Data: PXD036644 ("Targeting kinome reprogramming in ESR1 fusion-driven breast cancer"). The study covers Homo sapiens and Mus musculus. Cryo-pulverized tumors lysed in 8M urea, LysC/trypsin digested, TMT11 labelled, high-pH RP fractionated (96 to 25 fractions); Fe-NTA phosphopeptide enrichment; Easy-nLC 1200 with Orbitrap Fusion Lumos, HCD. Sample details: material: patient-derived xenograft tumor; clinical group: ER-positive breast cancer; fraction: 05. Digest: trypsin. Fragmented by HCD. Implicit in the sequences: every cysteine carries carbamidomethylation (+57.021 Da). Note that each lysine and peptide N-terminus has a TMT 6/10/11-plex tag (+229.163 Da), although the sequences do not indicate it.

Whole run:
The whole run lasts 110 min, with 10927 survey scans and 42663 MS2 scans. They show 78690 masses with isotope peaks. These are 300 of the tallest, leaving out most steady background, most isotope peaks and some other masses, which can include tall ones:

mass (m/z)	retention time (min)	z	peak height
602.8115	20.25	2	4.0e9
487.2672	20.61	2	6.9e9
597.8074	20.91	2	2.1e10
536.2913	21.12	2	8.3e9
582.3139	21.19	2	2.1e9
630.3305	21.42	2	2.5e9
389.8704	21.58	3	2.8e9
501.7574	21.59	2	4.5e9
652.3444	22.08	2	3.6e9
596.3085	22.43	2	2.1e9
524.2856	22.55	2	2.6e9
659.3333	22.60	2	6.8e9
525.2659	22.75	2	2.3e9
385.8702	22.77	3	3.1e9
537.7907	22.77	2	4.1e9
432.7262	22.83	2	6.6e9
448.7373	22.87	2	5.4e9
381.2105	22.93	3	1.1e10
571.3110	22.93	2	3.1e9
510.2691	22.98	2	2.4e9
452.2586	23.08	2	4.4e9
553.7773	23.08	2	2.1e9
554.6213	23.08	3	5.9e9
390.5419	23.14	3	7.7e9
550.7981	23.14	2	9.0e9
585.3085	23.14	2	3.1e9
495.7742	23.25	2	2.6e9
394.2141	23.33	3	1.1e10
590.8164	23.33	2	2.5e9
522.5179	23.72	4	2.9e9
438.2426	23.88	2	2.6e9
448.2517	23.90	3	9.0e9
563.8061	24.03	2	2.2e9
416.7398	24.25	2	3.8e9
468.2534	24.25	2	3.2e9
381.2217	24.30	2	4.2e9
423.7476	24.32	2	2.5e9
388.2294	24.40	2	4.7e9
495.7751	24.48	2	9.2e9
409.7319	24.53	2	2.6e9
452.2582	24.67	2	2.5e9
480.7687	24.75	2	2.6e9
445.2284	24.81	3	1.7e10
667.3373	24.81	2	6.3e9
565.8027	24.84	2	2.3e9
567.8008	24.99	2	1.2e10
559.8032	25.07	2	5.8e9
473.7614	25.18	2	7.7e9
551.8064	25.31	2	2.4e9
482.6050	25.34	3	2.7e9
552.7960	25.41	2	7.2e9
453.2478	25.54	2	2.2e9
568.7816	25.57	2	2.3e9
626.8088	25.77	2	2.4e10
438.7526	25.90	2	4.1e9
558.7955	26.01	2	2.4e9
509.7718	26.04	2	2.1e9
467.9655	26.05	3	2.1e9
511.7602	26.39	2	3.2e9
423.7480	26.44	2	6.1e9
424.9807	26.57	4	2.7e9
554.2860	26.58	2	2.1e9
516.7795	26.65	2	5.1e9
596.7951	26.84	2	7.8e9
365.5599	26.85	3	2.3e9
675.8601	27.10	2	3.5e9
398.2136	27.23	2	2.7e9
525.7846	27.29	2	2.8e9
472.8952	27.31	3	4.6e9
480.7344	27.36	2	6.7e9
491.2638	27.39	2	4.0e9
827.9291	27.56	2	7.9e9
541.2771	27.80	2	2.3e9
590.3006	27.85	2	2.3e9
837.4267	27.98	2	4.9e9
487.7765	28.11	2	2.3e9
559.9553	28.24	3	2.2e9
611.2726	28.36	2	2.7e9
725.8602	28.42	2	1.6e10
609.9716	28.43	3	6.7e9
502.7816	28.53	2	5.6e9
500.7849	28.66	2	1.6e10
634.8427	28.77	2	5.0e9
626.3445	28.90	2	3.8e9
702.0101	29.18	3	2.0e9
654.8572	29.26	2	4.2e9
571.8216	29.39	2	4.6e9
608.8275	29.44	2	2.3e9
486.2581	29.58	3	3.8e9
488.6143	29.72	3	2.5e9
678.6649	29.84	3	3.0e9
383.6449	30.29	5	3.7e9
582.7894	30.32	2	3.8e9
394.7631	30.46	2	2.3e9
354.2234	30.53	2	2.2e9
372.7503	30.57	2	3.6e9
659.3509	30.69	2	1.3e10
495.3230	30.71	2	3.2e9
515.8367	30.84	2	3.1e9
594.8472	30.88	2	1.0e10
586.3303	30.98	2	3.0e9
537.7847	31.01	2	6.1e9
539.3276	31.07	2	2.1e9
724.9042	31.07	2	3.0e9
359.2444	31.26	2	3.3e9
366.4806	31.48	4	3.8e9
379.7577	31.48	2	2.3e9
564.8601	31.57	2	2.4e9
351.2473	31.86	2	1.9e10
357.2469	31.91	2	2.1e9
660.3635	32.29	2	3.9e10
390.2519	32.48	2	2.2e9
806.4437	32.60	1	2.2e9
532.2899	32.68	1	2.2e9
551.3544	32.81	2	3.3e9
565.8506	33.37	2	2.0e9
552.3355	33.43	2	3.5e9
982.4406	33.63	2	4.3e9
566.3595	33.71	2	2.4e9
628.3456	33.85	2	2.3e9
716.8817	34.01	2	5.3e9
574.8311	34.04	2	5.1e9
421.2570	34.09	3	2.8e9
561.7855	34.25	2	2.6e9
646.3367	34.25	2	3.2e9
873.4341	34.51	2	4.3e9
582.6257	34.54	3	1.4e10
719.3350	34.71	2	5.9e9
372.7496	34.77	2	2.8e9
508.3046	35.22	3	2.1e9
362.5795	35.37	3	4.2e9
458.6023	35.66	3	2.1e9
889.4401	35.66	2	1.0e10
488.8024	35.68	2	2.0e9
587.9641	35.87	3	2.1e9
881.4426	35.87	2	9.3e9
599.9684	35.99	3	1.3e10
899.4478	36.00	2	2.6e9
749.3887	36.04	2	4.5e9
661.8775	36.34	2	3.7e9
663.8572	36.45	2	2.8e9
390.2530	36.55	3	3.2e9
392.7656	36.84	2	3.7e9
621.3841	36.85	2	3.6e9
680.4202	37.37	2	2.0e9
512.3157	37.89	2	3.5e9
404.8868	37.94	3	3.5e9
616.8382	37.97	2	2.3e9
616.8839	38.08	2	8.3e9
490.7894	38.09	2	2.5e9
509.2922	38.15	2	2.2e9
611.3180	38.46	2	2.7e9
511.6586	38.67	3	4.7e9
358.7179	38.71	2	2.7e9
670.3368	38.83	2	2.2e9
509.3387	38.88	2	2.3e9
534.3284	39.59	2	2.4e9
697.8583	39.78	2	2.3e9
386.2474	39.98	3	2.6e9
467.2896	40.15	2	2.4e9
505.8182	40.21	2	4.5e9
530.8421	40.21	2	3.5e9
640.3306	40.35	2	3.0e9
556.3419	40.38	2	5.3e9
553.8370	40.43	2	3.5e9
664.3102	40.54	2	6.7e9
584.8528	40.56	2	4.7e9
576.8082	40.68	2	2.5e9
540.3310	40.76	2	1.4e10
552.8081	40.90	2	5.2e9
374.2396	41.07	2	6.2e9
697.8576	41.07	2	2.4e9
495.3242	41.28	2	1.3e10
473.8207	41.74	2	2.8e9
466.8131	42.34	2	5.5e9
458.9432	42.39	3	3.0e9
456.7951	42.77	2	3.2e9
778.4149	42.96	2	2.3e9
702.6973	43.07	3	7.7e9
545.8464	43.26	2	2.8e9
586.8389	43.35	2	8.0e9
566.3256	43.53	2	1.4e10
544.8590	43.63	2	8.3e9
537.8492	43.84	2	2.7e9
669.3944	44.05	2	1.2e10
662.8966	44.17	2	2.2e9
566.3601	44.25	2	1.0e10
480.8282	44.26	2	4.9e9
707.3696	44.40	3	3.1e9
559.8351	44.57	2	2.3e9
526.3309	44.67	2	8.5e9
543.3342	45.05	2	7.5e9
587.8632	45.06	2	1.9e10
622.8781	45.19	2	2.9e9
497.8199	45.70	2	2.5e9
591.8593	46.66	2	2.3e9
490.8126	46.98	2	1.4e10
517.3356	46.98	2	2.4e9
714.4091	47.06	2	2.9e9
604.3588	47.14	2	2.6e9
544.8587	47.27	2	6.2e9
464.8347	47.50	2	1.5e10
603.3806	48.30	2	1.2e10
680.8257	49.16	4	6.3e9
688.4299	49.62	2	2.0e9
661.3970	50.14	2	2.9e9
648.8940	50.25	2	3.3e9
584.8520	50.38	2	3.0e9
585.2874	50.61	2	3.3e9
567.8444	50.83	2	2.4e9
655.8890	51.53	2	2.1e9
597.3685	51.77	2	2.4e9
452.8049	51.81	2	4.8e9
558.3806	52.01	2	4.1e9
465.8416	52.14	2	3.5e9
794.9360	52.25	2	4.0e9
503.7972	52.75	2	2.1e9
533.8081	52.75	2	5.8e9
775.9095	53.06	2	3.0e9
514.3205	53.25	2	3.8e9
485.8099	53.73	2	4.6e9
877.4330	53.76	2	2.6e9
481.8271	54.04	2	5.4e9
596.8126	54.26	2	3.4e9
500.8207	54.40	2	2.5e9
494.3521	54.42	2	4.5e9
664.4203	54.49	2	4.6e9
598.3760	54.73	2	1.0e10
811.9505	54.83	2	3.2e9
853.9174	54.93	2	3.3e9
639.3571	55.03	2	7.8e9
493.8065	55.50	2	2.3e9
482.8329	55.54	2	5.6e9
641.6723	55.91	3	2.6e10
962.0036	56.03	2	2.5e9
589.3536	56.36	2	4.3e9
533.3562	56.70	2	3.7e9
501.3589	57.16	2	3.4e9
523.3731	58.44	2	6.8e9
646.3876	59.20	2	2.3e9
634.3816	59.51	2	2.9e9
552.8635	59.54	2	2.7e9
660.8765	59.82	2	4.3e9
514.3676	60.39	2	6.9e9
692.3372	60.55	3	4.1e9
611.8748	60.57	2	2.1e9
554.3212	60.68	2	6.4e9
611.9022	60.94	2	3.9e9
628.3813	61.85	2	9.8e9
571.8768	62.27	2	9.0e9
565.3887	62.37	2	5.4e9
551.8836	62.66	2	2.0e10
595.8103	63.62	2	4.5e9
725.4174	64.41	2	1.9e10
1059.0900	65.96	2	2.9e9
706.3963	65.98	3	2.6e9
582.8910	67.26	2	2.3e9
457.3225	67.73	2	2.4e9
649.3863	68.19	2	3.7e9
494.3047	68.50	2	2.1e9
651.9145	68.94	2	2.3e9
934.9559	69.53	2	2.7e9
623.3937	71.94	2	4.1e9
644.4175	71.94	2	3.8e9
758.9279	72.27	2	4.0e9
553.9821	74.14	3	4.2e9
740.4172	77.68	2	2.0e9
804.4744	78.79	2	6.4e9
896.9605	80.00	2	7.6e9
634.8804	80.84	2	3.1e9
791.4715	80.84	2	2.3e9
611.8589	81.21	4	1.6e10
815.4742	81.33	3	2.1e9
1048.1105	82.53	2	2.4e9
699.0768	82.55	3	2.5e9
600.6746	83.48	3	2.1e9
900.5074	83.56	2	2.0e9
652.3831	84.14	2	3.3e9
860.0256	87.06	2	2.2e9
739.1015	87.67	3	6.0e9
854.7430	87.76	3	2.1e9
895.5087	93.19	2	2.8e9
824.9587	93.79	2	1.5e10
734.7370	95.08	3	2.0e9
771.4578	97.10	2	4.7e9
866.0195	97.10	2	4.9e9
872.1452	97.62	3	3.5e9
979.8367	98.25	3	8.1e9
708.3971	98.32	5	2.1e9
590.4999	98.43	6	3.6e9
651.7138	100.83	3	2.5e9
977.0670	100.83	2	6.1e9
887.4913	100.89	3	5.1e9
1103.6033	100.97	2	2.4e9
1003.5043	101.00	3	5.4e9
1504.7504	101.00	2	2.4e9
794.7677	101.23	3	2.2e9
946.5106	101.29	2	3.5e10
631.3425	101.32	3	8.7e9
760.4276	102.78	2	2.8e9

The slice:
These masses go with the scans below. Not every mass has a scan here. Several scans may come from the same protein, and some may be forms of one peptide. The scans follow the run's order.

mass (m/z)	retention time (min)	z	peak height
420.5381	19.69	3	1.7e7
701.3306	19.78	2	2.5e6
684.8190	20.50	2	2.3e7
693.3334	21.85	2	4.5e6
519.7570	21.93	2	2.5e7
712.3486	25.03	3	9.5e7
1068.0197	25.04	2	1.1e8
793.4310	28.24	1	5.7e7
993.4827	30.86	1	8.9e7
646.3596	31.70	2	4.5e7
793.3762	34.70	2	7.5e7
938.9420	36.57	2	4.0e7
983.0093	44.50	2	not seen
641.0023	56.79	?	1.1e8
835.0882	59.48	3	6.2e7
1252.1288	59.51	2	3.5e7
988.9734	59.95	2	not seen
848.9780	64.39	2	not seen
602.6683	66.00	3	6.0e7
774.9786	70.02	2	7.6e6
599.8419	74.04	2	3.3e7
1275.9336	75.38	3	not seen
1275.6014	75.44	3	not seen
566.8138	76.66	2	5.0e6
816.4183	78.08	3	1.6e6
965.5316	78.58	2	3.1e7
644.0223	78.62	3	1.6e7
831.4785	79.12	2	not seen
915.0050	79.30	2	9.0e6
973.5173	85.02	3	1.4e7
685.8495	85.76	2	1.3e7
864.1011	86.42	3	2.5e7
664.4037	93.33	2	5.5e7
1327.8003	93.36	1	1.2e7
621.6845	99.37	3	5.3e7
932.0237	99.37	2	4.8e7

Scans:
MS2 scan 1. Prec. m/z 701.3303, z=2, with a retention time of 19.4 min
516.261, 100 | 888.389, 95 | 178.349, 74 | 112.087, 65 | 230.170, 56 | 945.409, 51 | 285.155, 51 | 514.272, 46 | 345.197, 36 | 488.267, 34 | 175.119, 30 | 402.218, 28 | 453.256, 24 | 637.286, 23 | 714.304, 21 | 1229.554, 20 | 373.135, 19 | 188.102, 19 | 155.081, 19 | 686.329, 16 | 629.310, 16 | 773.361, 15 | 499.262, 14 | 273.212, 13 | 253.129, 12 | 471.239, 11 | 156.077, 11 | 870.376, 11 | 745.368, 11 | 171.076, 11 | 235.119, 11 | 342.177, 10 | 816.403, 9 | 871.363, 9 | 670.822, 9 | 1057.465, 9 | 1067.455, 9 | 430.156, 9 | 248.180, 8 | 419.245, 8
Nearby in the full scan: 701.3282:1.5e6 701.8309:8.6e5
Marked peaks: b3 = 516.261, b7 = 888.389, immonium R-17 = 112.087, tag ion = 230.170, b8 = 945.409, y5 = 514.272, b1 = 345.197, a3 = 488.267, y1 = 175.119, b2 = 402.218, int(P[Oxidation]GSD) = 373.135, int(PG) = 155.081, b5 = 686.329, b4 = 629.310, b6 = 773.361, b7-18 = 870.376, a6 = 745.368, int(P[Oxidation]G) = 171.076, b7-17 = 871.363, y11 = 1057.465, int(P[Oxidation]GSDG) = 430.156
Rank 1: DGNP[Oxidation]GSDGQPGR
Confidence in the match: moderate

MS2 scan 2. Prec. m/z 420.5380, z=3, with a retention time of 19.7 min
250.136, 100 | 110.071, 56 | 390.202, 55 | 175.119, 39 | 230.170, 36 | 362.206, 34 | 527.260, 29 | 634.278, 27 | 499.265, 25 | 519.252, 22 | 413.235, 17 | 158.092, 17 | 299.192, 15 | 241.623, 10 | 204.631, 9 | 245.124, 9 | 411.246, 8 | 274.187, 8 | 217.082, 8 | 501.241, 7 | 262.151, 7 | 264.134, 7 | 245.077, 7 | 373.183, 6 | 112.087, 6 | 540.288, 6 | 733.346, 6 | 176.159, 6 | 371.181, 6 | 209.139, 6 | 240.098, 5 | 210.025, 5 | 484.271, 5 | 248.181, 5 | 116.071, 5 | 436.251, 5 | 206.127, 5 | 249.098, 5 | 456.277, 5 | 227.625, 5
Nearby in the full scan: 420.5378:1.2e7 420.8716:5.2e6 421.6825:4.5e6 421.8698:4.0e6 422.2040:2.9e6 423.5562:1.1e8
Marked peaks: immonium H = 110.071, b1 = 390.202, y1 = 175.119, tag ion = 230.170, a1 = 362.206, b2 = 527.260, y5 = 634.278, a2 = 499.265, y4 = 519.252, y1-17 = 158.092, y2-17 = 245.124, int(DE-28) = 217.082, y4-18 = 501.241, y2 = 262.151, b2^2 = 264.134, int(DE) = 245.077, y3-17 = 373.183, immonium R-17 = 112.087, y6 = 733.346, b4^2 = 371.181
Rank 1: CHVDEQSR
Confidence in the match: very strong

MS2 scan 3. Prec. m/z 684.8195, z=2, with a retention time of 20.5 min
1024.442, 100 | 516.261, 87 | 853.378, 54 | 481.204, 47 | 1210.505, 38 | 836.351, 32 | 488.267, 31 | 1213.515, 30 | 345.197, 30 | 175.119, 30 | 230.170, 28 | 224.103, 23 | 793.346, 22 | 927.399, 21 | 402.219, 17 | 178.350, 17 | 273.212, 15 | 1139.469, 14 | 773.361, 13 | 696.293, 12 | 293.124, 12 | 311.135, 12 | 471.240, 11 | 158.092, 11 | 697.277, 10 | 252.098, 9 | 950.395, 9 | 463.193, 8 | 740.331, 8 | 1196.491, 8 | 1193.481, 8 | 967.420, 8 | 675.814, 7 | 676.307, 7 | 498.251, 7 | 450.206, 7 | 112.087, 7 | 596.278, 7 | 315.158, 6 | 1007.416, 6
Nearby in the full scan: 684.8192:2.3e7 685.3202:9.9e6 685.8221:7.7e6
Marked peaks: nothing assigned
Rank 1: unassigned

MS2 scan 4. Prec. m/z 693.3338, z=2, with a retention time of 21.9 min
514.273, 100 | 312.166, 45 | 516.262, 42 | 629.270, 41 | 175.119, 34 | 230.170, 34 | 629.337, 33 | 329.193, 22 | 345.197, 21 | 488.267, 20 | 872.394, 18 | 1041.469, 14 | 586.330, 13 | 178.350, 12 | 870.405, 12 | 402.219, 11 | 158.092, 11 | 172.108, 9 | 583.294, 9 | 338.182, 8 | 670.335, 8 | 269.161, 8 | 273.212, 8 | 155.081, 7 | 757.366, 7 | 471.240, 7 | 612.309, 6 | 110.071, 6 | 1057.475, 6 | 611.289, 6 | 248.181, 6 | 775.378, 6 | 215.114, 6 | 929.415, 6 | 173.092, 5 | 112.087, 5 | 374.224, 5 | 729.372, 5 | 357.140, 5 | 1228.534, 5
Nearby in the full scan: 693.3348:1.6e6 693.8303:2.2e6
Marked peaks: y5 = 514.273, y3-17 = 312.166, b3 = 516.262, y1 = 175.119, tag ion = 230.170, y3 = 329.193, b1 = 345.197, a3 = 488.267, b7 = 872.394, y11 = 1041.469, y9 = 870.405, b2 = 402.219, y1-17 = 158.092, b5 = 670.335, int(PG) = 155.081, b6 = 757.366, b9 = 1057.475, y6-18 = 611.289, y2-17 = 215.114, b8 = 929.415, immonium R-17 = 112.087, a2 = 374.224, a6 = 729.372, int(PGSD) = 357.140
Rank 1: DGNPGSDGQPGR
Confidence in the match: very strong

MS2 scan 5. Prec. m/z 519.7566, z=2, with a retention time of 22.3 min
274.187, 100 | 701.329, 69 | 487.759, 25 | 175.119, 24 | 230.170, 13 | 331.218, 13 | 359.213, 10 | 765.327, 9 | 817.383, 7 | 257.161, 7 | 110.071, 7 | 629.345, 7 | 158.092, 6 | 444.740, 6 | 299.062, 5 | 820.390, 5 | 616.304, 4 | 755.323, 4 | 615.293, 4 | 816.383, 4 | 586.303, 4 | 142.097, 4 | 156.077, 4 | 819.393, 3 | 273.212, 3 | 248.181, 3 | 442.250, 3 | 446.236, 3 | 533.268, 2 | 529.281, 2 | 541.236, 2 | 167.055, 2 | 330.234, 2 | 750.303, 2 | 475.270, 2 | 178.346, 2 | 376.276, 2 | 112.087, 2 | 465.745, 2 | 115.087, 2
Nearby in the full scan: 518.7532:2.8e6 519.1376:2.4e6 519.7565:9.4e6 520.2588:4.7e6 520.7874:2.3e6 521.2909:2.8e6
Marked peaks: y2 = 274.187, b5-64 = 701.329, prec-64^2 = 487.759, y1 = 175.119, tag ion = 230.170, a1 = 331.218, b1 = 359.213, b5 = 765.327, y2-17 = 257.161, y1-17 = 158.092, y6-64 = 616.304, b4-64 = 586.303, b2-64 = 442.250, y4 = 446.236, y5 = 533.268, b3-64 = 529.281, immonium R-17 = 112.087
Rank 1: EM[Oxidation]SGDVR
Confidence in the match: very strong

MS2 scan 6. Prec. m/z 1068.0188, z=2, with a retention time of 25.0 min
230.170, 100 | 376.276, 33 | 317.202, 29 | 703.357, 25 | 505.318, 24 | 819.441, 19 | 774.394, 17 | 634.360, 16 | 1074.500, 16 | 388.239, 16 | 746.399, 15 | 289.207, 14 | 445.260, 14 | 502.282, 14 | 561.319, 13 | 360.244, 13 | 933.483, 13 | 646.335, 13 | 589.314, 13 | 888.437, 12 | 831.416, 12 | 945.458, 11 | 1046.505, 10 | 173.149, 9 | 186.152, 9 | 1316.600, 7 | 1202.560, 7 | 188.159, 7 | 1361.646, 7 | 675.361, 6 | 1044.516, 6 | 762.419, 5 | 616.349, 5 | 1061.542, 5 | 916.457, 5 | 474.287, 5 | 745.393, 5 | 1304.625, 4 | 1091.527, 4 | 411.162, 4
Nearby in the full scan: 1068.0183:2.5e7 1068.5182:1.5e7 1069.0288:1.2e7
Marked peaks: tag ion = 230.170, y1 = 376.276, b1 = 317.202, b7 = 703.357, y2 = 505.318, y5 = 819.441, b8 = 774.394, y3 = 634.360, b12 = 1074.500, b2 = 388.239, a8 = 746.399, a1 = 289.207, b3 = 445.260, b4 = 502.282, a5 = 561.319, a2 = 360.244, y6 = 933.483, b6 = 646.335, b5 = 589.314, b10 = 888.437, b9 = 831.416, b11 = 945.458, a12 = 1046.505, b14 = 1316.600, b13 = 1202.560, y11 = 1361.646, a7 = 675.361, y7-17 = 1044.516, y4 = 762.419, y3-18 = 616.349, y7 = 1061.542, y6-17 = 916.457, a4 = 474.287, y4-17 = 745.393, y10 = 1304.625
Rank 1: SAGGSGGAGGGEQNGQEEK
Confidence in the match: very strong

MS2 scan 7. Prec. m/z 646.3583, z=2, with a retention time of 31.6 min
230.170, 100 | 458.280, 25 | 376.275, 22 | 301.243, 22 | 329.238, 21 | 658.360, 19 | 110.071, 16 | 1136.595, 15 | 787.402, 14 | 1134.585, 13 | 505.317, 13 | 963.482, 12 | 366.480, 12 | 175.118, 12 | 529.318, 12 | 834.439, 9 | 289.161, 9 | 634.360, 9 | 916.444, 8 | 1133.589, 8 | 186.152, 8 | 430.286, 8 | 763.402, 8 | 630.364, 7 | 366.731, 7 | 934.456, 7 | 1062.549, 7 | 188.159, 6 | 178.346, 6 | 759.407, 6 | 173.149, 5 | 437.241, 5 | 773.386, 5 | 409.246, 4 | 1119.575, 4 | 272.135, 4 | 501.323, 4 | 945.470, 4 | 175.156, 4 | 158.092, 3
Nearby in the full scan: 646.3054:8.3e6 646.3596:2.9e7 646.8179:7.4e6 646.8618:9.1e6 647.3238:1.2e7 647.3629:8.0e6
Marked peaks: tag ion = 230.170, b2 = 458.280, y1 = 376.275, a1 = 301.243, b1 = 329.238, b4 = 658.360, b5 = 787.402, y2 = 505.317, y6 = 963.482, b3 = 529.318, y5 = 834.439, y3 = 634.360, b6 = 916.444, a2 = 430.286, y4 = 763.402, a4 = 630.364, a5 = 759.407, a3 = 501.323, y6-18 = 945.470
Rank 1: VEAEEEK
Confidence in the match: very strong

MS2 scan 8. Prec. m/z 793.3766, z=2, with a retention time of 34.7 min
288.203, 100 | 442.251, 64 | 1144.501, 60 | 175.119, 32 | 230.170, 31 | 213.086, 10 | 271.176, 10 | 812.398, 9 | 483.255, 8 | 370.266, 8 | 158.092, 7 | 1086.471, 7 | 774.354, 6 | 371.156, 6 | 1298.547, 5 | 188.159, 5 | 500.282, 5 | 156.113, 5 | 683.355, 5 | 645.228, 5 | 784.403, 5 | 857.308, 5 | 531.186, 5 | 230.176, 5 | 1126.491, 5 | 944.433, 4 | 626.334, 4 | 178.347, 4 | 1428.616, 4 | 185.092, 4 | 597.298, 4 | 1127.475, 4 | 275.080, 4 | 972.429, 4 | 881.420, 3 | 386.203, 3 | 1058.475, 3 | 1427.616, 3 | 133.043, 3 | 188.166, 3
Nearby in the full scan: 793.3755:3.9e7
Marked peaks: y2 = 288.203, b2 = 442.251, y10 = 1144.501, y1 = 175.119, tag ion = 230.170, int(DP) = 213.086, y2-17 = 271.176, b6 = 812.398, y4-17 = 483.255, y1-17 = 158.092, b8 = 1086.471, y6 = 774.354, int(PSGE) = 371.156, b10 = 1298.547, y4 = 500.282, b5 = 683.355, int(PSGECN) = 645.228, a6 = 784.403, int(PSGEC) = 531.186, y10-18 = 1126.491, a7 = 944.433, b4 = 626.334, int(PS) = 185.092, y5-17 = 597.298, y10-17 = 1127.475, int(CN) = 275.080, b7 = 972.429, y3-17 = 386.203, a8 = 1058.475, immonium C(cam) = 133.043
Rank 1: PDPSGECNPDLR
Confidence in the match: very strong

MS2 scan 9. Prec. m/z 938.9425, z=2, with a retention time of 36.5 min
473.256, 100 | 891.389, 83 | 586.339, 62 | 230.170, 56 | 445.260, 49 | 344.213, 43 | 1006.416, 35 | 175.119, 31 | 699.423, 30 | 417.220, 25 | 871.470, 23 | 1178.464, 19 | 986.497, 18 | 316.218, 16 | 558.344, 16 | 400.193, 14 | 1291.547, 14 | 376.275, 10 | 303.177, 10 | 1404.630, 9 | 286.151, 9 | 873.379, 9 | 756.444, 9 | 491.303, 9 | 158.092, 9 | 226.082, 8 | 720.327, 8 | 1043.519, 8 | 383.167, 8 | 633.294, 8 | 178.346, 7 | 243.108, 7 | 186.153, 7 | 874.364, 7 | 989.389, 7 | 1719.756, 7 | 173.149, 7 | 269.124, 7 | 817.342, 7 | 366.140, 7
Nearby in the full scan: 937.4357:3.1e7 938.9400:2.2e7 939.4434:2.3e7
Marked peaks: b2 = 473.256, y8 = 891.389, b3 = 586.339, tag ion = 230.170, a2 = 445.260, b1 = 344.213, y9 = 1006.416, y1 = 175.119, b4 = 699.423, y3 = 417.220, b6 = 871.470, y11 = 1178.464, b7 = 986.497, a1 = 316.218, a3 = 558.344, y3-17 = 400.193, y12 = 1291.547, y2 = 303.177, y13 = 1404.630, y2-17 = 286.151, y8-18 = 873.379, b5 = 756.444, y1-17 = 158.092, y6 = 720.327, b8 = 1043.519, y5 = 633.294, int(NQ) = 243.108, y8-17 = 874.364, y9-17 = 989.389, y7-17 = 817.342
Rank 1: NELLGDDGNSSENQR
Confidence in the match: very strong

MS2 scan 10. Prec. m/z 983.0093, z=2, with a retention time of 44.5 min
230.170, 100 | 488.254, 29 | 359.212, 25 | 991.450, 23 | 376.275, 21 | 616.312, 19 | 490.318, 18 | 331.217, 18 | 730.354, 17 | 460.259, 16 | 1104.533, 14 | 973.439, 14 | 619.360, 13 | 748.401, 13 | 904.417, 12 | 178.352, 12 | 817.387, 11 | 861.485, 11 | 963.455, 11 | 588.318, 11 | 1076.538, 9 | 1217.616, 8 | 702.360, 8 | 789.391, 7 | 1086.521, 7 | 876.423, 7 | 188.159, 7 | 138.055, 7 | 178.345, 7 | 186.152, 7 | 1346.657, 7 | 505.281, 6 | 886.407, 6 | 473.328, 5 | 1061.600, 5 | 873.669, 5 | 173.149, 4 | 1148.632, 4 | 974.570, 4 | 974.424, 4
Marked peaks: tag ion = 230.170, b2 = 488.254, b1 = 359.212, b7 = 991.450, y1 = 376.275, b3 = 616.312, y2 = 490.318, a1 = 331.217, b4 = 730.354, a2 = 460.259, b8 = 1104.533, b7-18 = 973.439, y3 = 619.360, y4 = 748.401, b6 = 904.417, b5 = 817.387, y5 = 861.485, a7 = 963.455, a3 = 588.318, a8 = 1076.538, b9 = 1217.616, a4 = 702.360, a5 = 789.391, b8-18 = 1086.521, a6 = 876.423, b10 = 1346.657, b6-18 = 886.407, y7 = 1061.600, y8 = 1148.632, y6 = 974.570, b7-17 = 974.424
Rank 1: EEQNSSSLLEENK
Confidence in the match: very strong

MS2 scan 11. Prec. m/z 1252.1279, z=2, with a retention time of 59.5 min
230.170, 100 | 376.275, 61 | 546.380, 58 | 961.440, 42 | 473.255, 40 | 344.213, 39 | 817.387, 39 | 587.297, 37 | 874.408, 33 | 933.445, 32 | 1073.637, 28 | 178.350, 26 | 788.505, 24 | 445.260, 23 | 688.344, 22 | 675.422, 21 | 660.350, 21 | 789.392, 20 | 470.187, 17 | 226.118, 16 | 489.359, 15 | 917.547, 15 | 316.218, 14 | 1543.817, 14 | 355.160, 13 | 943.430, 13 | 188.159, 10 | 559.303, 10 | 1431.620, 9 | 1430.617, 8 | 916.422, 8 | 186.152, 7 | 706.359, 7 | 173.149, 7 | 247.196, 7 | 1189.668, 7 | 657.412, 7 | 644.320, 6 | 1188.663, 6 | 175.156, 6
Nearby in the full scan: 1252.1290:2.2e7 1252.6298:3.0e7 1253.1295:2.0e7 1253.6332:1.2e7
Marked peaks: tag ion = 230.170, y1 = 376.275, y3 = 546.380, b7 = 961.440, b2 = 473.255, b1 = 344.213, b5 = 817.387, b3 = 587.297, b6 = 874.408, a7 = 933.445, y8 = 1073.637, y5 = 788.505, a2 = 445.260, b4 = 688.344, y4 = 675.422, a4 = 660.350, a5 = 789.392, int(PQED) = 470.187, int(PQ) = 226.118, y2 = 489.359, y6 = 917.547, a1 = 316.218, int(PQE) = 355.160, b7-18 = 943.430, a3 = 559.303, b11 13C = 1431.620, b11 = 1430.617, y9 13C = 1189.668, y4-18 = 657.412, y9 = 1188.663
Rank 1: NENTEGSPQEDGVELEGLK
Confidence in the match: very strong

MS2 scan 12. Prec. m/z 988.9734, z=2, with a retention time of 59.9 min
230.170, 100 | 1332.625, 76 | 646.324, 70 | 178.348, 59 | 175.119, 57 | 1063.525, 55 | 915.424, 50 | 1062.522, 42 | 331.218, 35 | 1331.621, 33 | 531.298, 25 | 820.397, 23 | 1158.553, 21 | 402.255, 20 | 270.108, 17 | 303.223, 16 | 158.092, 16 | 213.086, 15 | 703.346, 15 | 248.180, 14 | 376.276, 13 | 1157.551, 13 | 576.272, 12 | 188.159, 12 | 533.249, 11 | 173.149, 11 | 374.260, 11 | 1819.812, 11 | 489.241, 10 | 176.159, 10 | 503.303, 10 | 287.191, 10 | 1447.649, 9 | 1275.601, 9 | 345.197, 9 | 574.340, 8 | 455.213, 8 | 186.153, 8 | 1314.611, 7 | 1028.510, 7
Marked peaks: tag ion = 230.170, b4 = 646.324, y1 = 175.119, y9 13C = 1063.525, b7 = 915.424, y9 = 1062.522, b1 = 331.218, y12 = 1331.621, b3 = 531.298, y7 = 820.397, b2 = 402.255, int(DGP) = 270.108, a1 = 303.223, y1-17 = 158.092, int(PD) = 213.086, b5 = 703.346, b9 = 1157.551, y5 = 576.272, a2 = 374.260, y4 = 489.241, a3 = 503.303, int(PDLE) = 455.213, b8 = 1028.510
Rank 1: TAEDGPDLEMLSGQER
Confidence in the match: very strong

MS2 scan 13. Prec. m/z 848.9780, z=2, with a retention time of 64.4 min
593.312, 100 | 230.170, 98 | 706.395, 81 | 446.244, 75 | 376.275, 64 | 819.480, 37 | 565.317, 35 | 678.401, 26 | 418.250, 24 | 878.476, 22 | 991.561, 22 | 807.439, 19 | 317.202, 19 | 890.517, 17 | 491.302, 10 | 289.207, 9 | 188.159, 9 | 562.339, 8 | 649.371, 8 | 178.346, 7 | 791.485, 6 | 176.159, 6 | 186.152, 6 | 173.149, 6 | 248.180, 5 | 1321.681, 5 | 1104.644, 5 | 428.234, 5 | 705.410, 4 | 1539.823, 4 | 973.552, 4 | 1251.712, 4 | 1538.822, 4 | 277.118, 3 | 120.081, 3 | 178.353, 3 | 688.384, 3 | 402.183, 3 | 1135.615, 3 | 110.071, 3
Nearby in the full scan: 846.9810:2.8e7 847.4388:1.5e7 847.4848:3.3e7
Marked peaks: b3 = 593.312, tag ion = 230.170, b4 = 706.395, b2 = 446.244, y1 = 376.275, b5 = 819.480, a3 = 565.317, a4 = 678.401, a2 = 418.250, y7 = 878.476, b7 = 991.561, y6 = 807.439, b1 = 317.202, b6 = 890.517, y2 = 491.302, a1 = 289.207, y3 = 562.339, y4 = 649.371, a5 = 791.485, b11 = 1321.681, y9 = 1104.644, b2-18 = 428.234, b7-18 = 973.552, y10 = 1251.712, int(EF) = 277.118, immonium F = 120.081, b4-18 = 688.384, b9 = 1135.615
Rank 1: SEFILATGSADK
Confidence in the match: very strong

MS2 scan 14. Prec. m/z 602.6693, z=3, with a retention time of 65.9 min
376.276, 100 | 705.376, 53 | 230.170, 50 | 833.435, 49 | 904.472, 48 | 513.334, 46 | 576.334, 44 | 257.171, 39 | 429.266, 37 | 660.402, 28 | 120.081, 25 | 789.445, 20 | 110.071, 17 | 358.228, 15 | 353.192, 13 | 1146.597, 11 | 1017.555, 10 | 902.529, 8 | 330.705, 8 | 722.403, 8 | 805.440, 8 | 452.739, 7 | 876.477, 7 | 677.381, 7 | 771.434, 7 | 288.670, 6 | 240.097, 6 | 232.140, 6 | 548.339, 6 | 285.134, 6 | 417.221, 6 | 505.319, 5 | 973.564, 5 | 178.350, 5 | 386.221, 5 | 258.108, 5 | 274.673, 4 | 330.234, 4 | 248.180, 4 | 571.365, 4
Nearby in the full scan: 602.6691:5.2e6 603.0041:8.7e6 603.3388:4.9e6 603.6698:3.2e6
Marked peaks: y1 = 376.276, b4 = 705.376, tag ion = 230.170, b5 = 833.435, b6 = 904.472, y2 = 513.334, b3 = 576.334, y2^2 = 257.171, b2 = 429.266, y3 = 660.402, immonium F = 120.081, y4 = 789.445, immonium H = 110.071, b1 = 358.228, b8 = 1146.597, b7 = 1017.555, y5 = 902.529, y3^2 = 330.705, a5 = 805.440, a6 = 876.477, a4 = 677.381, y4-18 = 771.434, int(EQ-18) = 240.097, a3 = 548.339, int(FH) = 285.134, y6 = 973.564, y4-18^2 = 386.221, int(EQ) = 258.108, a1 = 330.234
Rank 1: QAFEQALEFHK
Confidence in the match: very strong

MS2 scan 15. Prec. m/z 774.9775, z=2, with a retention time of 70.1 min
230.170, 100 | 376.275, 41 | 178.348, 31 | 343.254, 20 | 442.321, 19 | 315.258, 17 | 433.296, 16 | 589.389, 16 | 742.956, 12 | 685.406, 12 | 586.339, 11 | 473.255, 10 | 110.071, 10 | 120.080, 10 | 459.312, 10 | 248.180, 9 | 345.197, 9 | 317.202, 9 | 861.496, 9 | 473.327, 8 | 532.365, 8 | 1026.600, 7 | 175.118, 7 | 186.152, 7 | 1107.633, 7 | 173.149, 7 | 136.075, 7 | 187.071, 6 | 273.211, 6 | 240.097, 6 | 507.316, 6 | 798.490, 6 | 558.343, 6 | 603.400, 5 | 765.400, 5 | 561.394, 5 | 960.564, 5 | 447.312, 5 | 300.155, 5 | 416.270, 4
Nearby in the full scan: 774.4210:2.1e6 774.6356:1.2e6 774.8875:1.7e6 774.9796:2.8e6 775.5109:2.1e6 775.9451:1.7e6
Marked peaks: tag ion = 230.170, y1 = 376.275, b1 = 343.254, b2 = 442.321, a1 = 315.258, y2 = 433.296, b3 = 589.389, immonium F = 120.080, y7 = 861.496, y3 = 532.365, y9 = 1107.633, y4 = 603.400, a3 = 561.394, y8 = 960.564, y2-17 = 416.270
Rank 1: IVFVGNSAVGK
Confidence in the match: very strong

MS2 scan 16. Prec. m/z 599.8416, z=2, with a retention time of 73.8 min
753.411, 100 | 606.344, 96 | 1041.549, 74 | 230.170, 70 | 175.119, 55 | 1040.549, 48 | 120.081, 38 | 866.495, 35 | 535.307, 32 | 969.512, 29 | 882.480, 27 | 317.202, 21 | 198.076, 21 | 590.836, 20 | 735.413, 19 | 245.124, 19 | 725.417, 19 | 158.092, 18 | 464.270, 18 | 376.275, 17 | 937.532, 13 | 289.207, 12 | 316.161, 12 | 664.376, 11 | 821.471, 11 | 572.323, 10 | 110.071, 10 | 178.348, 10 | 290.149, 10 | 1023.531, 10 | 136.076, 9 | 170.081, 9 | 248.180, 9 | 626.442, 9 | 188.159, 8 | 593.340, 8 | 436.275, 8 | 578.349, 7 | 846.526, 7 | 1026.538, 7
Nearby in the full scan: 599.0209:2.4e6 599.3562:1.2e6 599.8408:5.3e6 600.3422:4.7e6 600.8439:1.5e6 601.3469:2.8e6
Marked peaks: b5 = 753.411, b4 = 606.344, tag ion = 230.170, y1 = 175.119, immonium F = 120.081, b6 = 866.495, b3 = 535.307, y8 = 882.480, b1 = 317.202, prec-18^2 = 590.836, y7 = 735.413, y2-17 = 245.124, a5 = 725.417, y1-17 = 158.092, b2 = 464.270, b7 = 937.532, a1 = 289.207, y3-17 = 316.161, y6 = 664.376, int(FAA) = 290.149, y5 = 593.340, a2 = 436.275, a4 = 578.349
Rank 1: SFAAFLASR
Confidence in the match: very strong

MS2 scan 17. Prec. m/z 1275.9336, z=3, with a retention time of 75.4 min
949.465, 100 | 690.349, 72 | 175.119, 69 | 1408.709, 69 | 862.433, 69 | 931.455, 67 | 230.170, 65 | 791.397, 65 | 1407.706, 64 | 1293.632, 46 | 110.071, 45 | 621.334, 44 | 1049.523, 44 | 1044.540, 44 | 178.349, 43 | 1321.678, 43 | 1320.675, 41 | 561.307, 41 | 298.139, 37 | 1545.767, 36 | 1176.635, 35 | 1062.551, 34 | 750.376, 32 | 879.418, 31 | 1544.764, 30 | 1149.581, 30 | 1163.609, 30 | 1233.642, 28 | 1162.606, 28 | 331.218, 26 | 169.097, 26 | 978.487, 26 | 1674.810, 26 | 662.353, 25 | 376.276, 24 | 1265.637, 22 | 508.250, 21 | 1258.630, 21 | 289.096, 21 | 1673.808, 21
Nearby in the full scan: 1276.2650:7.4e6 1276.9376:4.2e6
Marked peaks: b7 = 949.465, b4 = 690.349, y1 = 175.119, y13 13C = 1408.709, b6 = 862.433, b7-18 = 931.455, tag ion = 230.170, b5 = 791.397, y13 = 1407.706, b11 = 1293.632, immonium H = 110.071, y5 = 621.334, y9 = 1049.523, b8-18 = 1044.540, y12 13C = 1321.678, y12 = 1320.675, b3 = 561.307, int(PAE) = 298.139, y14 13C = 1545.767, b8 = 1062.551, y6 = 750.376, y7 = 879.418, y14 = 1544.764, b9 = 1149.581, y10 13C = 1163.609, y11 = 1233.642, y10 = 1162.606, b1 = 331.218, int(PA) = 169.097, y8 = 978.487, y15 13C = 1674.810, a4 = 662.353, a11 = 1265.637, y4 = 508.250, int(CQ) = 289.096, y15 = 1673.808
Rank 1: TTEETASISGSPAESSCQVEHSSALAVEELGFER picked at isotope +1
Confidence in the match: strong

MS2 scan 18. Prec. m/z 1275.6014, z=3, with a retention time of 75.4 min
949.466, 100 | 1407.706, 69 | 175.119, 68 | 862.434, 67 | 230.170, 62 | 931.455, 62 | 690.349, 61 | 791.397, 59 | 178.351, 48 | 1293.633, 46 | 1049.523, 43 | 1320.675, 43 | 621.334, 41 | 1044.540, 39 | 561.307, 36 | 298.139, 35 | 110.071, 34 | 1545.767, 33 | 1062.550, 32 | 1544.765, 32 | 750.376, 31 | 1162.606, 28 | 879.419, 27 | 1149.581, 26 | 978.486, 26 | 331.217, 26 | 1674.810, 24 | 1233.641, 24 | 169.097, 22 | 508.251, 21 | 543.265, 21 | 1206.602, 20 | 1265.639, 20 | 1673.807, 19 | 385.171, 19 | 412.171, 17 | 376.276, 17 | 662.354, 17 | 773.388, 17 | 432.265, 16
Marked peaks: b7 = 949.466, y13 = 1407.706, y1 = 175.119, b6 = 862.434, tag ion = 230.170, b7-18 = 931.455, b4 = 690.349, b5 = 791.397, b11 = 1293.633, y9 = 1049.523, y12 = 1320.675, y5 = 621.334, b8-18 = 1044.540, b3 = 561.307, int(PAE) = 298.139, immonium H = 110.071, y14 13C = 1545.767, b8 = 1062.550, y14 = 1544.765, y6 = 750.376, y10 = 1162.606, y7 = 879.419, b9 = 1149.581, y8 = 978.486, b1 = 331.217, y15 13C = 1674.810, y11 = 1233.641, int(PA) = 169.097, y4 = 508.251, b10 = 1206.602, a11 = 1265.639, y15 = 1673.807, int(SPAE) = 385.171, a4 = 662.354, b5-18 = 773.388, b2 = 432.265
Rank 1: TTEETASISGSPAESSCQVEHSSALAVEELGFER
Confidence in the match: very strong

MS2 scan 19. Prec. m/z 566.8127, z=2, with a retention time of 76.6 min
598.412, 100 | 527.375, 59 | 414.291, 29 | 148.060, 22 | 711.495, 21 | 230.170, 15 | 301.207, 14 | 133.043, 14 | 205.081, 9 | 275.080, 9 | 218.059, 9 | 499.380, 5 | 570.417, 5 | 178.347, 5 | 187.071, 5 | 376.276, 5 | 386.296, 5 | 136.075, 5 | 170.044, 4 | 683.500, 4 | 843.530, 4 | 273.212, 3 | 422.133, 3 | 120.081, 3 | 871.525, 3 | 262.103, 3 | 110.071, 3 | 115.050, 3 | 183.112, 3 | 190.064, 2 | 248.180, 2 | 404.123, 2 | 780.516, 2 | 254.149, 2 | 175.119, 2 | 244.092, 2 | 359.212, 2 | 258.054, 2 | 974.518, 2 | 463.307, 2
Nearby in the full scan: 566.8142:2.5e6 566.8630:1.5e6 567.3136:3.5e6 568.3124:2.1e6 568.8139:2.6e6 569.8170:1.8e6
Marked peaks: b4 = 598.412, b3 = 527.375, b2 = 414.291, y1 = 148.060, b5 = 711.495, tag ion = 230.170, b1 = 301.207, immonium C(cam) = 133.043, y2 = 205.081, int(CGG) = 275.080, int(CG) = 218.059, a3 = 499.380, a4 = 570.417, y2-18 = 187.071, a2 = 386.296, a5 = 683.500, a6 = 843.530, a1 = 273.212, y4 = 422.133, b6 = 871.525, y3 = 262.103, int(GG) = 115.050, int(CG-28) = 190.064, y4-18 = 404.123, y3-18 = 244.092
Rank 1: ALLALCGGE
Confidence in the match: very strong

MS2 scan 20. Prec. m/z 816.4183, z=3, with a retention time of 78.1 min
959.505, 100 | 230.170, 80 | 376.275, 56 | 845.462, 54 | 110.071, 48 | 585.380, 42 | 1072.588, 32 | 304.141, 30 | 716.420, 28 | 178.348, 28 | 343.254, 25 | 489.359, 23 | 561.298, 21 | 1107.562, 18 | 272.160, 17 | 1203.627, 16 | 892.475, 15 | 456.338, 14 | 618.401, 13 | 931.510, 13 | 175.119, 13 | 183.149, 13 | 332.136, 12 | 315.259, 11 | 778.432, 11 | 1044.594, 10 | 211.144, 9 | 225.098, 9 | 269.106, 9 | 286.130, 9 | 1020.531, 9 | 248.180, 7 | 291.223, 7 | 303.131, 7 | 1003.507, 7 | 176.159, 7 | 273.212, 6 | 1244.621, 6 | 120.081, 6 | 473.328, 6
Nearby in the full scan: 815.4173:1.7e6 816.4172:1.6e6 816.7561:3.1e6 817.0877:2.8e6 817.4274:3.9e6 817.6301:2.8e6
Marked peaks: b6 = 959.505, tag ion = 230.170, y1 = 376.275, b5 = 845.462, immonium H = 110.071, b3 = 585.380, b7 = 1072.588, b4 = 716.420, b1 = 343.254, y2 = 489.359, y7 = 1107.562, b8 = 1203.627, y5 = 892.475, b2 = 456.338, y3 = 618.401, a6 = 931.510, a1 = 315.259, y4 = 778.432, a7 = 1044.594, int(HS) = 225.098, int(MH) = 269.106, y6 = 1020.531, y6-17 = 1003.507, y8 = 1244.621
Rank 1: LLEMENIMHSQNCEIK
Confidence in the match: very strong

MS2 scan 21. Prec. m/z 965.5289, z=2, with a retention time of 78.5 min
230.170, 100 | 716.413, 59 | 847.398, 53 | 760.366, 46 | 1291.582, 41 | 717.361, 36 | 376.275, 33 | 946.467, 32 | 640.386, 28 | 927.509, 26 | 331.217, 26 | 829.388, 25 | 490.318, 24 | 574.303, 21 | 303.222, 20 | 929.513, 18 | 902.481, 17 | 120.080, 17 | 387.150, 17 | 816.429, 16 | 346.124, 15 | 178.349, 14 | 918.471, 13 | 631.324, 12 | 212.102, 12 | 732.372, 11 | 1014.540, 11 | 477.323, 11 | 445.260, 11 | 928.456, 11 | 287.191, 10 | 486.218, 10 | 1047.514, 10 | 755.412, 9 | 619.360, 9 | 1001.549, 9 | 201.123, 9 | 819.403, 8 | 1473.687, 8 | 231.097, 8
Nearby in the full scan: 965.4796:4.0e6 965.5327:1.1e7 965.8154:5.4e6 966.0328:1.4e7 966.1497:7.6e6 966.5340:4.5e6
Marked peaks: tag ion = 230.170, b5 = 717.361, y1 = 376.275, y3 = 640.386, b1 = 331.217, a1 = 303.222, b7 = 929.513, y5 = 902.481, immonium F = 120.080, int(PSSD) = 387.150, b6 = 816.429, y2 = 477.323, int(PSSDV) = 486.218, y4 = 755.412, y6 = 1001.549
Rank 1: TPSSDVLVFDYTK
Confidence in the match: very strong

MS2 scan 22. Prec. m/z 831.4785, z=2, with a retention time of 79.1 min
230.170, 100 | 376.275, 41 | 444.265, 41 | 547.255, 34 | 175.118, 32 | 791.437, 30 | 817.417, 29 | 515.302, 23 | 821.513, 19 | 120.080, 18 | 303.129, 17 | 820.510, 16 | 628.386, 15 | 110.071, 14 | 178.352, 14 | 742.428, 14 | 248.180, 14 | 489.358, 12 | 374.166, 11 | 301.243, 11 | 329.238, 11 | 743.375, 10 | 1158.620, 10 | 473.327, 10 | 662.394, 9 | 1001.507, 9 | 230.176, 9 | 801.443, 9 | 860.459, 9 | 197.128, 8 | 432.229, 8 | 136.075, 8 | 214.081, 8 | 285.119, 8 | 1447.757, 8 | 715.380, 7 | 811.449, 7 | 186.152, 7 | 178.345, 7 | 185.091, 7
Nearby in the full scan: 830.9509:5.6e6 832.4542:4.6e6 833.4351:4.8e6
Marked peaks: tag ion = 230.170, y1 = 376.275, b3 = 547.255, immonium F = 120.080, y5 = 820.510, b5 = 743.375, b2 = 432.229, a5 = 715.380
Rank 1: SDDPVVPSLFK
Confidence in the match: strong

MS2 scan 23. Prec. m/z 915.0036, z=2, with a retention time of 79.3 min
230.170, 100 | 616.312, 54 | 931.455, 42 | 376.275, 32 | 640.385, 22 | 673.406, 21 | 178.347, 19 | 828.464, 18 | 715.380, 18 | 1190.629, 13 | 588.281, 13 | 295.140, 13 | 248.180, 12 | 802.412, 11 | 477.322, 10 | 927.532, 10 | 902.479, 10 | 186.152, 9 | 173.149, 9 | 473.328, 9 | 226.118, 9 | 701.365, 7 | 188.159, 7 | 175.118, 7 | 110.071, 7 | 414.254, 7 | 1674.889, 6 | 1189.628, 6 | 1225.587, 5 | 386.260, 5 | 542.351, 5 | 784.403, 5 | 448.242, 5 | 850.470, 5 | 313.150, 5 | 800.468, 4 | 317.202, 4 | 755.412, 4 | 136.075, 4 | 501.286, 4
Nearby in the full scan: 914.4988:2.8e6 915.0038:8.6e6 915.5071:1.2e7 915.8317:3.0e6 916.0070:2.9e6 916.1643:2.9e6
Compared with scan 21, this peptide measures about 101.05 Da lighter. Recurring here: scan 21's y1, y2, y3, y4 and y5. Shifted by that mass: that scan's b5 to 616.312 (b4 here), b6 to 715.380 (b5 here), b7 to 828.464 (b6 here).
Marked peaks: tag ion = 230.170, b4 = 616.312, y1 = 376.275, y3 = 640.385, b6 = 828.464, b5 = 715.380, y2 = 477.322, b7 = 927.532, y5 = 902.479, b2 = 414.254, b9 = 1189.628, a2 = 386.260, a6 = 800.468, y4 = 755.412, immonium Y = 136.075, b3 = 501.286
Rank 1: PSSDVLVFDYTK
Confidence in the match: very strong

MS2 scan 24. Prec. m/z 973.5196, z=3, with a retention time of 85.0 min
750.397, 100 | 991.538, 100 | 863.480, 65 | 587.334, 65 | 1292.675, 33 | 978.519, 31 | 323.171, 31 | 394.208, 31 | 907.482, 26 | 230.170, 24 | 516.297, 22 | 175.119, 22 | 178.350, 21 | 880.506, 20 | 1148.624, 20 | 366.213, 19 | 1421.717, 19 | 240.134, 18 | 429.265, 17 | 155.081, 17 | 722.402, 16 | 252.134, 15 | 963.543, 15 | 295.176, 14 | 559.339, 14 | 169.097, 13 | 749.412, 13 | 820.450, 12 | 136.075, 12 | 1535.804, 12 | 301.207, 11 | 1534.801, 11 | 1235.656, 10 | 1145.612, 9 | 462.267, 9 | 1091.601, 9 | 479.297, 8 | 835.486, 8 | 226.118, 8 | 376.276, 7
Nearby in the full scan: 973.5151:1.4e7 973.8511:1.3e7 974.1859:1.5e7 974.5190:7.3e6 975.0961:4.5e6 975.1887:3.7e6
Marked peaks: b5 = 750.397, b7 = 991.538, b6 = 863.480, b4 = 587.334, y14 = 1292.675, y10 = 978.519, int(PGPA) = 323.171, int(PGPAA) = 394.208, y9 = 907.482, tag ion = 230.170, b3 = 516.297, y1 = 175.119, y12 = 1148.624, y15 = 1421.717, int(PAA) = 240.134, b2 = 429.265, int(PG) = 155.081, a5 = 722.402, int(PGP) = 252.134, a7 = 963.543, a4 = 559.339, int(PA) = 169.097, y7 = 749.412, y8 = 820.450, immonium Y = 136.075, y16 13C = 1535.804, b1 = 301.207, y16 = 1534.801, y13 = 1235.656, b9 = 1145.612, y4 = 462.267, y11 = 1091.601, a6 = 835.486, int(QP) = 226.118
Rank 1: AQSAYLQPGPAALEGSGLASASSLSSLR
Confidence in the match: very strong

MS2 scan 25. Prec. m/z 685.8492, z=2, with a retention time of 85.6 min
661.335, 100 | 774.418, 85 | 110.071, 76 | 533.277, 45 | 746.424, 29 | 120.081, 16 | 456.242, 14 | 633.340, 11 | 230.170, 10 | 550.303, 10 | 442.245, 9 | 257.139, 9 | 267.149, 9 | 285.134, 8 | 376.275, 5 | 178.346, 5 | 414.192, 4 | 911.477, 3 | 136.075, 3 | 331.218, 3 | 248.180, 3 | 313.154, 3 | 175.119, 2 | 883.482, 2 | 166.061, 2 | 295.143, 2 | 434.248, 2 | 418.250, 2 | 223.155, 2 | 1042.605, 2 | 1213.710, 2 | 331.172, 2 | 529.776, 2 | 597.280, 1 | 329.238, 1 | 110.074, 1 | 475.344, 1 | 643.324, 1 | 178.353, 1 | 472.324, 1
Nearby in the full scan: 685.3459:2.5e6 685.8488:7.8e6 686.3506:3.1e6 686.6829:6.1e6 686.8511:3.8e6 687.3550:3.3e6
Marked peaks: b4 = 661.335, b5 = 774.418, immonium H = 110.071, b3 = 533.277, a5 = 746.424, immonium F = 120.081, b6^2 = 456.242, a4 = 633.340, tag ion = 230.170, int(HF-28) = 257.139, int(HF) = 285.134, b6 = 911.477, b1 = 331.218, y2 = 313.154, a6 = 883.482, y2-18 = 295.143, b2 = 418.250, b7^2 = 529.776, y4 = 597.280, b4-18 = 643.324
Rank 1: TSDQIHFFF
Confidence in the match: very strong

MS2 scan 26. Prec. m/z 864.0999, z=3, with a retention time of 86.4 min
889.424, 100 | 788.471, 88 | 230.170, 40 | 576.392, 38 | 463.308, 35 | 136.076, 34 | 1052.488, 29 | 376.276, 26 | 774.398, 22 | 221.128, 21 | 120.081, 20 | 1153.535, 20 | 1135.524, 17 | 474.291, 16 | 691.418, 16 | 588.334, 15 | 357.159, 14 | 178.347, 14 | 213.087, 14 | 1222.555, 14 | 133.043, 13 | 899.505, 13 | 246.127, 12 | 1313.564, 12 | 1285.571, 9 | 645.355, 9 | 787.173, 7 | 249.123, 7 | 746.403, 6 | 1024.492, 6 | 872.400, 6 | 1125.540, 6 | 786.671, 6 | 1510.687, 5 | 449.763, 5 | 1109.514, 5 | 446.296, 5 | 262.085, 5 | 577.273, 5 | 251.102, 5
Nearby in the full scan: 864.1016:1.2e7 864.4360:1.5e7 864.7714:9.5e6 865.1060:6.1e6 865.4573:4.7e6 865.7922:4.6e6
Marked peaks: b6 = 889.424, y5 = 788.471, tag ion = 230.170, y3 = 576.392, y2 = 463.308, immonium Y = 136.076, b7 = 1052.488, y1 = 376.276, b5 = 774.398, int(TF-28) = 221.128, immonium F = 120.081, b8 = 1153.535, b8-18 = 1135.524, b2 = 474.291, y4 = 691.418, b3 = 588.334, int(PD) = 213.087, immonium C(cam) = 133.043, y6-17 = 899.505, b9 = 1313.564, a9 = 1285.571, b4 = 645.355, int(TF) = 249.123, a5 = 746.403, a7 = 1024.492, b6-17 = 872.400, a8 = 1125.540, y6-18^2 = 449.763, a2 = 446.296, int(TC) = 262.085
Rank 1: PFNGEDYTCITFQPDLSK
Confidence in the match: very strong

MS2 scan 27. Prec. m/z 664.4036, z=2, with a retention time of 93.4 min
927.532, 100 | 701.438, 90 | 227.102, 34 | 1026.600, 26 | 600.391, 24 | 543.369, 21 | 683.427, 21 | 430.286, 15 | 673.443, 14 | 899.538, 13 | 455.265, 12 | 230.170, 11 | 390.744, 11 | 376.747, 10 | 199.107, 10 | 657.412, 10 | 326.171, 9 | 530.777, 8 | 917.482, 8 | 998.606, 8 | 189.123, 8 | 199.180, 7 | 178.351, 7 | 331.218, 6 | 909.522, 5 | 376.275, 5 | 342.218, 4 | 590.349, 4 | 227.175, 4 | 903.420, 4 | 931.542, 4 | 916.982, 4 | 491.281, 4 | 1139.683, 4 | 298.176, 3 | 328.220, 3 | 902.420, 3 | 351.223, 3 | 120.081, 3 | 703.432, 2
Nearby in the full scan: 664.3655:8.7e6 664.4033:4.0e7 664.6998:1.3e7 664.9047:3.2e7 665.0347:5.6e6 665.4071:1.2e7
Marked peaks: b7 = 927.532, b5 = 701.438, int(PE) = 227.102, b8 = 1026.600, b4 = 600.391, b3 = 543.369, b5-18 = 683.427, b2 = 430.286, a5 = 673.443, a7 = 899.538, tag ion = 230.170, int(TP) = 199.107, int(PEV) = 326.171, a8 = 998.606, y2 = 189.123, int(LL-28) = 199.180, b1 = 331.218, b7-18 = 909.522, int(LL) = 227.175, b9 = 1139.683
Rank 1: TVLGTPEVLLG
Confidence in the match: very strong

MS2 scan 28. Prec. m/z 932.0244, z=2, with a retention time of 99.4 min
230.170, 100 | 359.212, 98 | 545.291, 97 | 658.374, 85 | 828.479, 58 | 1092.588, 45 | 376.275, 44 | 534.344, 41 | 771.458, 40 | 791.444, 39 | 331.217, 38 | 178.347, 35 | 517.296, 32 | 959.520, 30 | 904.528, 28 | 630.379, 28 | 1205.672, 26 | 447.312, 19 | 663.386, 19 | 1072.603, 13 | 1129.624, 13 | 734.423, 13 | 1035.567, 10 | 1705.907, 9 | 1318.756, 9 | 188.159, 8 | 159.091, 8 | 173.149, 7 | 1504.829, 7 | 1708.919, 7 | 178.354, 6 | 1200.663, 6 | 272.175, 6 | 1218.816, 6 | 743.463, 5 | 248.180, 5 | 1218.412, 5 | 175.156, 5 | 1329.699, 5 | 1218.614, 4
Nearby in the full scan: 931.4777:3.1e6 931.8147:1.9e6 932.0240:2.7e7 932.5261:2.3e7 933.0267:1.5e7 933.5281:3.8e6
Marked peaks: tag ion = 230.170, b1 = 359.212, b2 = 545.291, b3 = 658.374, b5 = 828.479, y9 = 1092.588, y1 = 376.275, y3 = 534.344, b4 = 771.458, y6 = 791.444, a1 = 331.217, a2 = 517.296, b6 = 959.520, y7 = 904.528, a3 = 630.379, y10 = 1205.672, y2 = 447.312, y4 = 663.386, b7 = 1072.603, b8 = 1129.624, y5 = 734.423, y8 = 1035.567, y11 = 1318.756, immonium W = 159.091, y12 = 1504.829, b9 = 1200.663, a4 = 743.463, b10 = 1329.699
Rank 1: EWLLGMLGAESAK
Confidence in the match: very strong

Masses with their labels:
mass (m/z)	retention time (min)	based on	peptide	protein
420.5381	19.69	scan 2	CHVDEQSR	DDX60L
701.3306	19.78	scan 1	DGNP[Oxidation]GSDGQPGR (uncertain)	Col3a1, if the peptide is right
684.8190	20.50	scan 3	unknown	-
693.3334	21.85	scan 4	DGNPGSDGQPGR	Col3a1
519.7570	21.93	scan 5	EM[Oxidation]SGDVR	ANXA6
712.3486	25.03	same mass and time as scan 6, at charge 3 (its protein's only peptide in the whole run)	SAGGSGGAGGGEQNGQEEK	SMAD2 (rests on one peptide)
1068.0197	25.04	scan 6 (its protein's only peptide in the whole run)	SAGGSGGAGGGEQNGQEEK	SMAD2 (rests on one peptide)
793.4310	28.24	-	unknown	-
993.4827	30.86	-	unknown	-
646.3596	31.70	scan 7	VEAEEEK	ARID4B
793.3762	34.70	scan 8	PDPSGECNPDLR	RBBP4 (or a close relative)
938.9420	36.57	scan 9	NELLGDDGNSSENQR	VTI1A
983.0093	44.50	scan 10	EEQNSSSLLEENK	ARID4B
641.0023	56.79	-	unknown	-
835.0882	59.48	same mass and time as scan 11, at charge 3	NENTEGSPQEDGVELEGLK	TOP2A
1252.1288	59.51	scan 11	NENTEGSPQEDGVELEGLK	TOP2A
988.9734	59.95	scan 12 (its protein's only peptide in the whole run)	TAEDGPDLEMLSGQER	Fkbp8 (rests on one peptide)
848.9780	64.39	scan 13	SEFILATGSADK	RBBP4 (or a close relative)
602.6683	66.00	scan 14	QAFEQALEFHK	ARID4B
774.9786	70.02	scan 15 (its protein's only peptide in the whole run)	IVFVGNSAVGK	CRACR2A (rests on one peptide)
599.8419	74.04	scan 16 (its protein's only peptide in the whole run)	SFAAFLASR	MFSD10 (rests on one peptide)
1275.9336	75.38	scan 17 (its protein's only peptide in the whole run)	TTEETASISGSPAESSCQVEHSSALAVEELGFER picked at isotope +1	MINDY3 (rests on one peptide)
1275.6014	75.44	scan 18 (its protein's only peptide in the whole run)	TTEETASISGSPAESSCQVEHSSALAVEELGFER	MINDY3 (rests on one peptide)
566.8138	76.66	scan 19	ALLALCGGE	ANXA6
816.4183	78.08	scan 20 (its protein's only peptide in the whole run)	LLEMENIMHSQNCEIK	RB1CC1 (rests on one peptide)
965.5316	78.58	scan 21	TPSSDVLVFDYTK	RBBP4 (or a close relative)
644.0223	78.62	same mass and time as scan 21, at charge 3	TPSSDVLVFDYTK	RBBP4 (or a close relative)
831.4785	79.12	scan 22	SDDPVVPSLFK	DDX60L
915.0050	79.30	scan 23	PSSDVLVFDYTK	RBBP4 (or a close relative)
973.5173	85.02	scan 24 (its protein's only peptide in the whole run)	AQSAYLQPGPAALEGSGLASASSLSSLR	SHROOM3 (rests on one peptide)
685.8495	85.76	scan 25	TSDQIHFFF	Serpinc1
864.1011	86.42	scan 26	PFNGEDYTCITFQPDLSK	TOP2A
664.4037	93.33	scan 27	TVLGTPEVLLG	HADHA
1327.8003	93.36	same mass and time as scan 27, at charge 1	TVLGTPEVLLG	HADHA
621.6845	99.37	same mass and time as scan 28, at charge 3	EWLLGMLGAESAK	TOP2A
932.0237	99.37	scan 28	EWLLGMLGAESAK	TOP2A

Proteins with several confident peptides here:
- Scans 2 and 22: 2 peptides of Probable ATP-dependent RNA helicase DDX60-like (DDX60L, Q5H9U9). These scans cover residues 467-477 and 502-509 of its 1706 residues.
- Scans 5 and 19: 2 peptides of Annexin A6 (ANXA6, P08133). These scans cover residues 581-587 and 664-672 of its 673 residues.
- Scans 7, 10 and 14: 3 peptides of AT-rich interactive domain-containing protein 4B (ARID4B, Q4LE39). These scans cover residues 247-257, 518-524 and 752-764 of its 1312 residues.
- Scans 8, 13, 21 and 23: 4 peptides of Histone-binding protein RBBP4 (RBBP4, Q09028). These scans cover residues 144-156, 161-172 and 285-296 of its 425 residues. Each could also come from a close relative.
- Scans 11, 26 and 28: 3 peptides of DNA topoisomerase 2-alpha (TOP2A, P11388). These scans cover residues 208-225, 1035-1047 and 1241-1259 of its 1531 residues.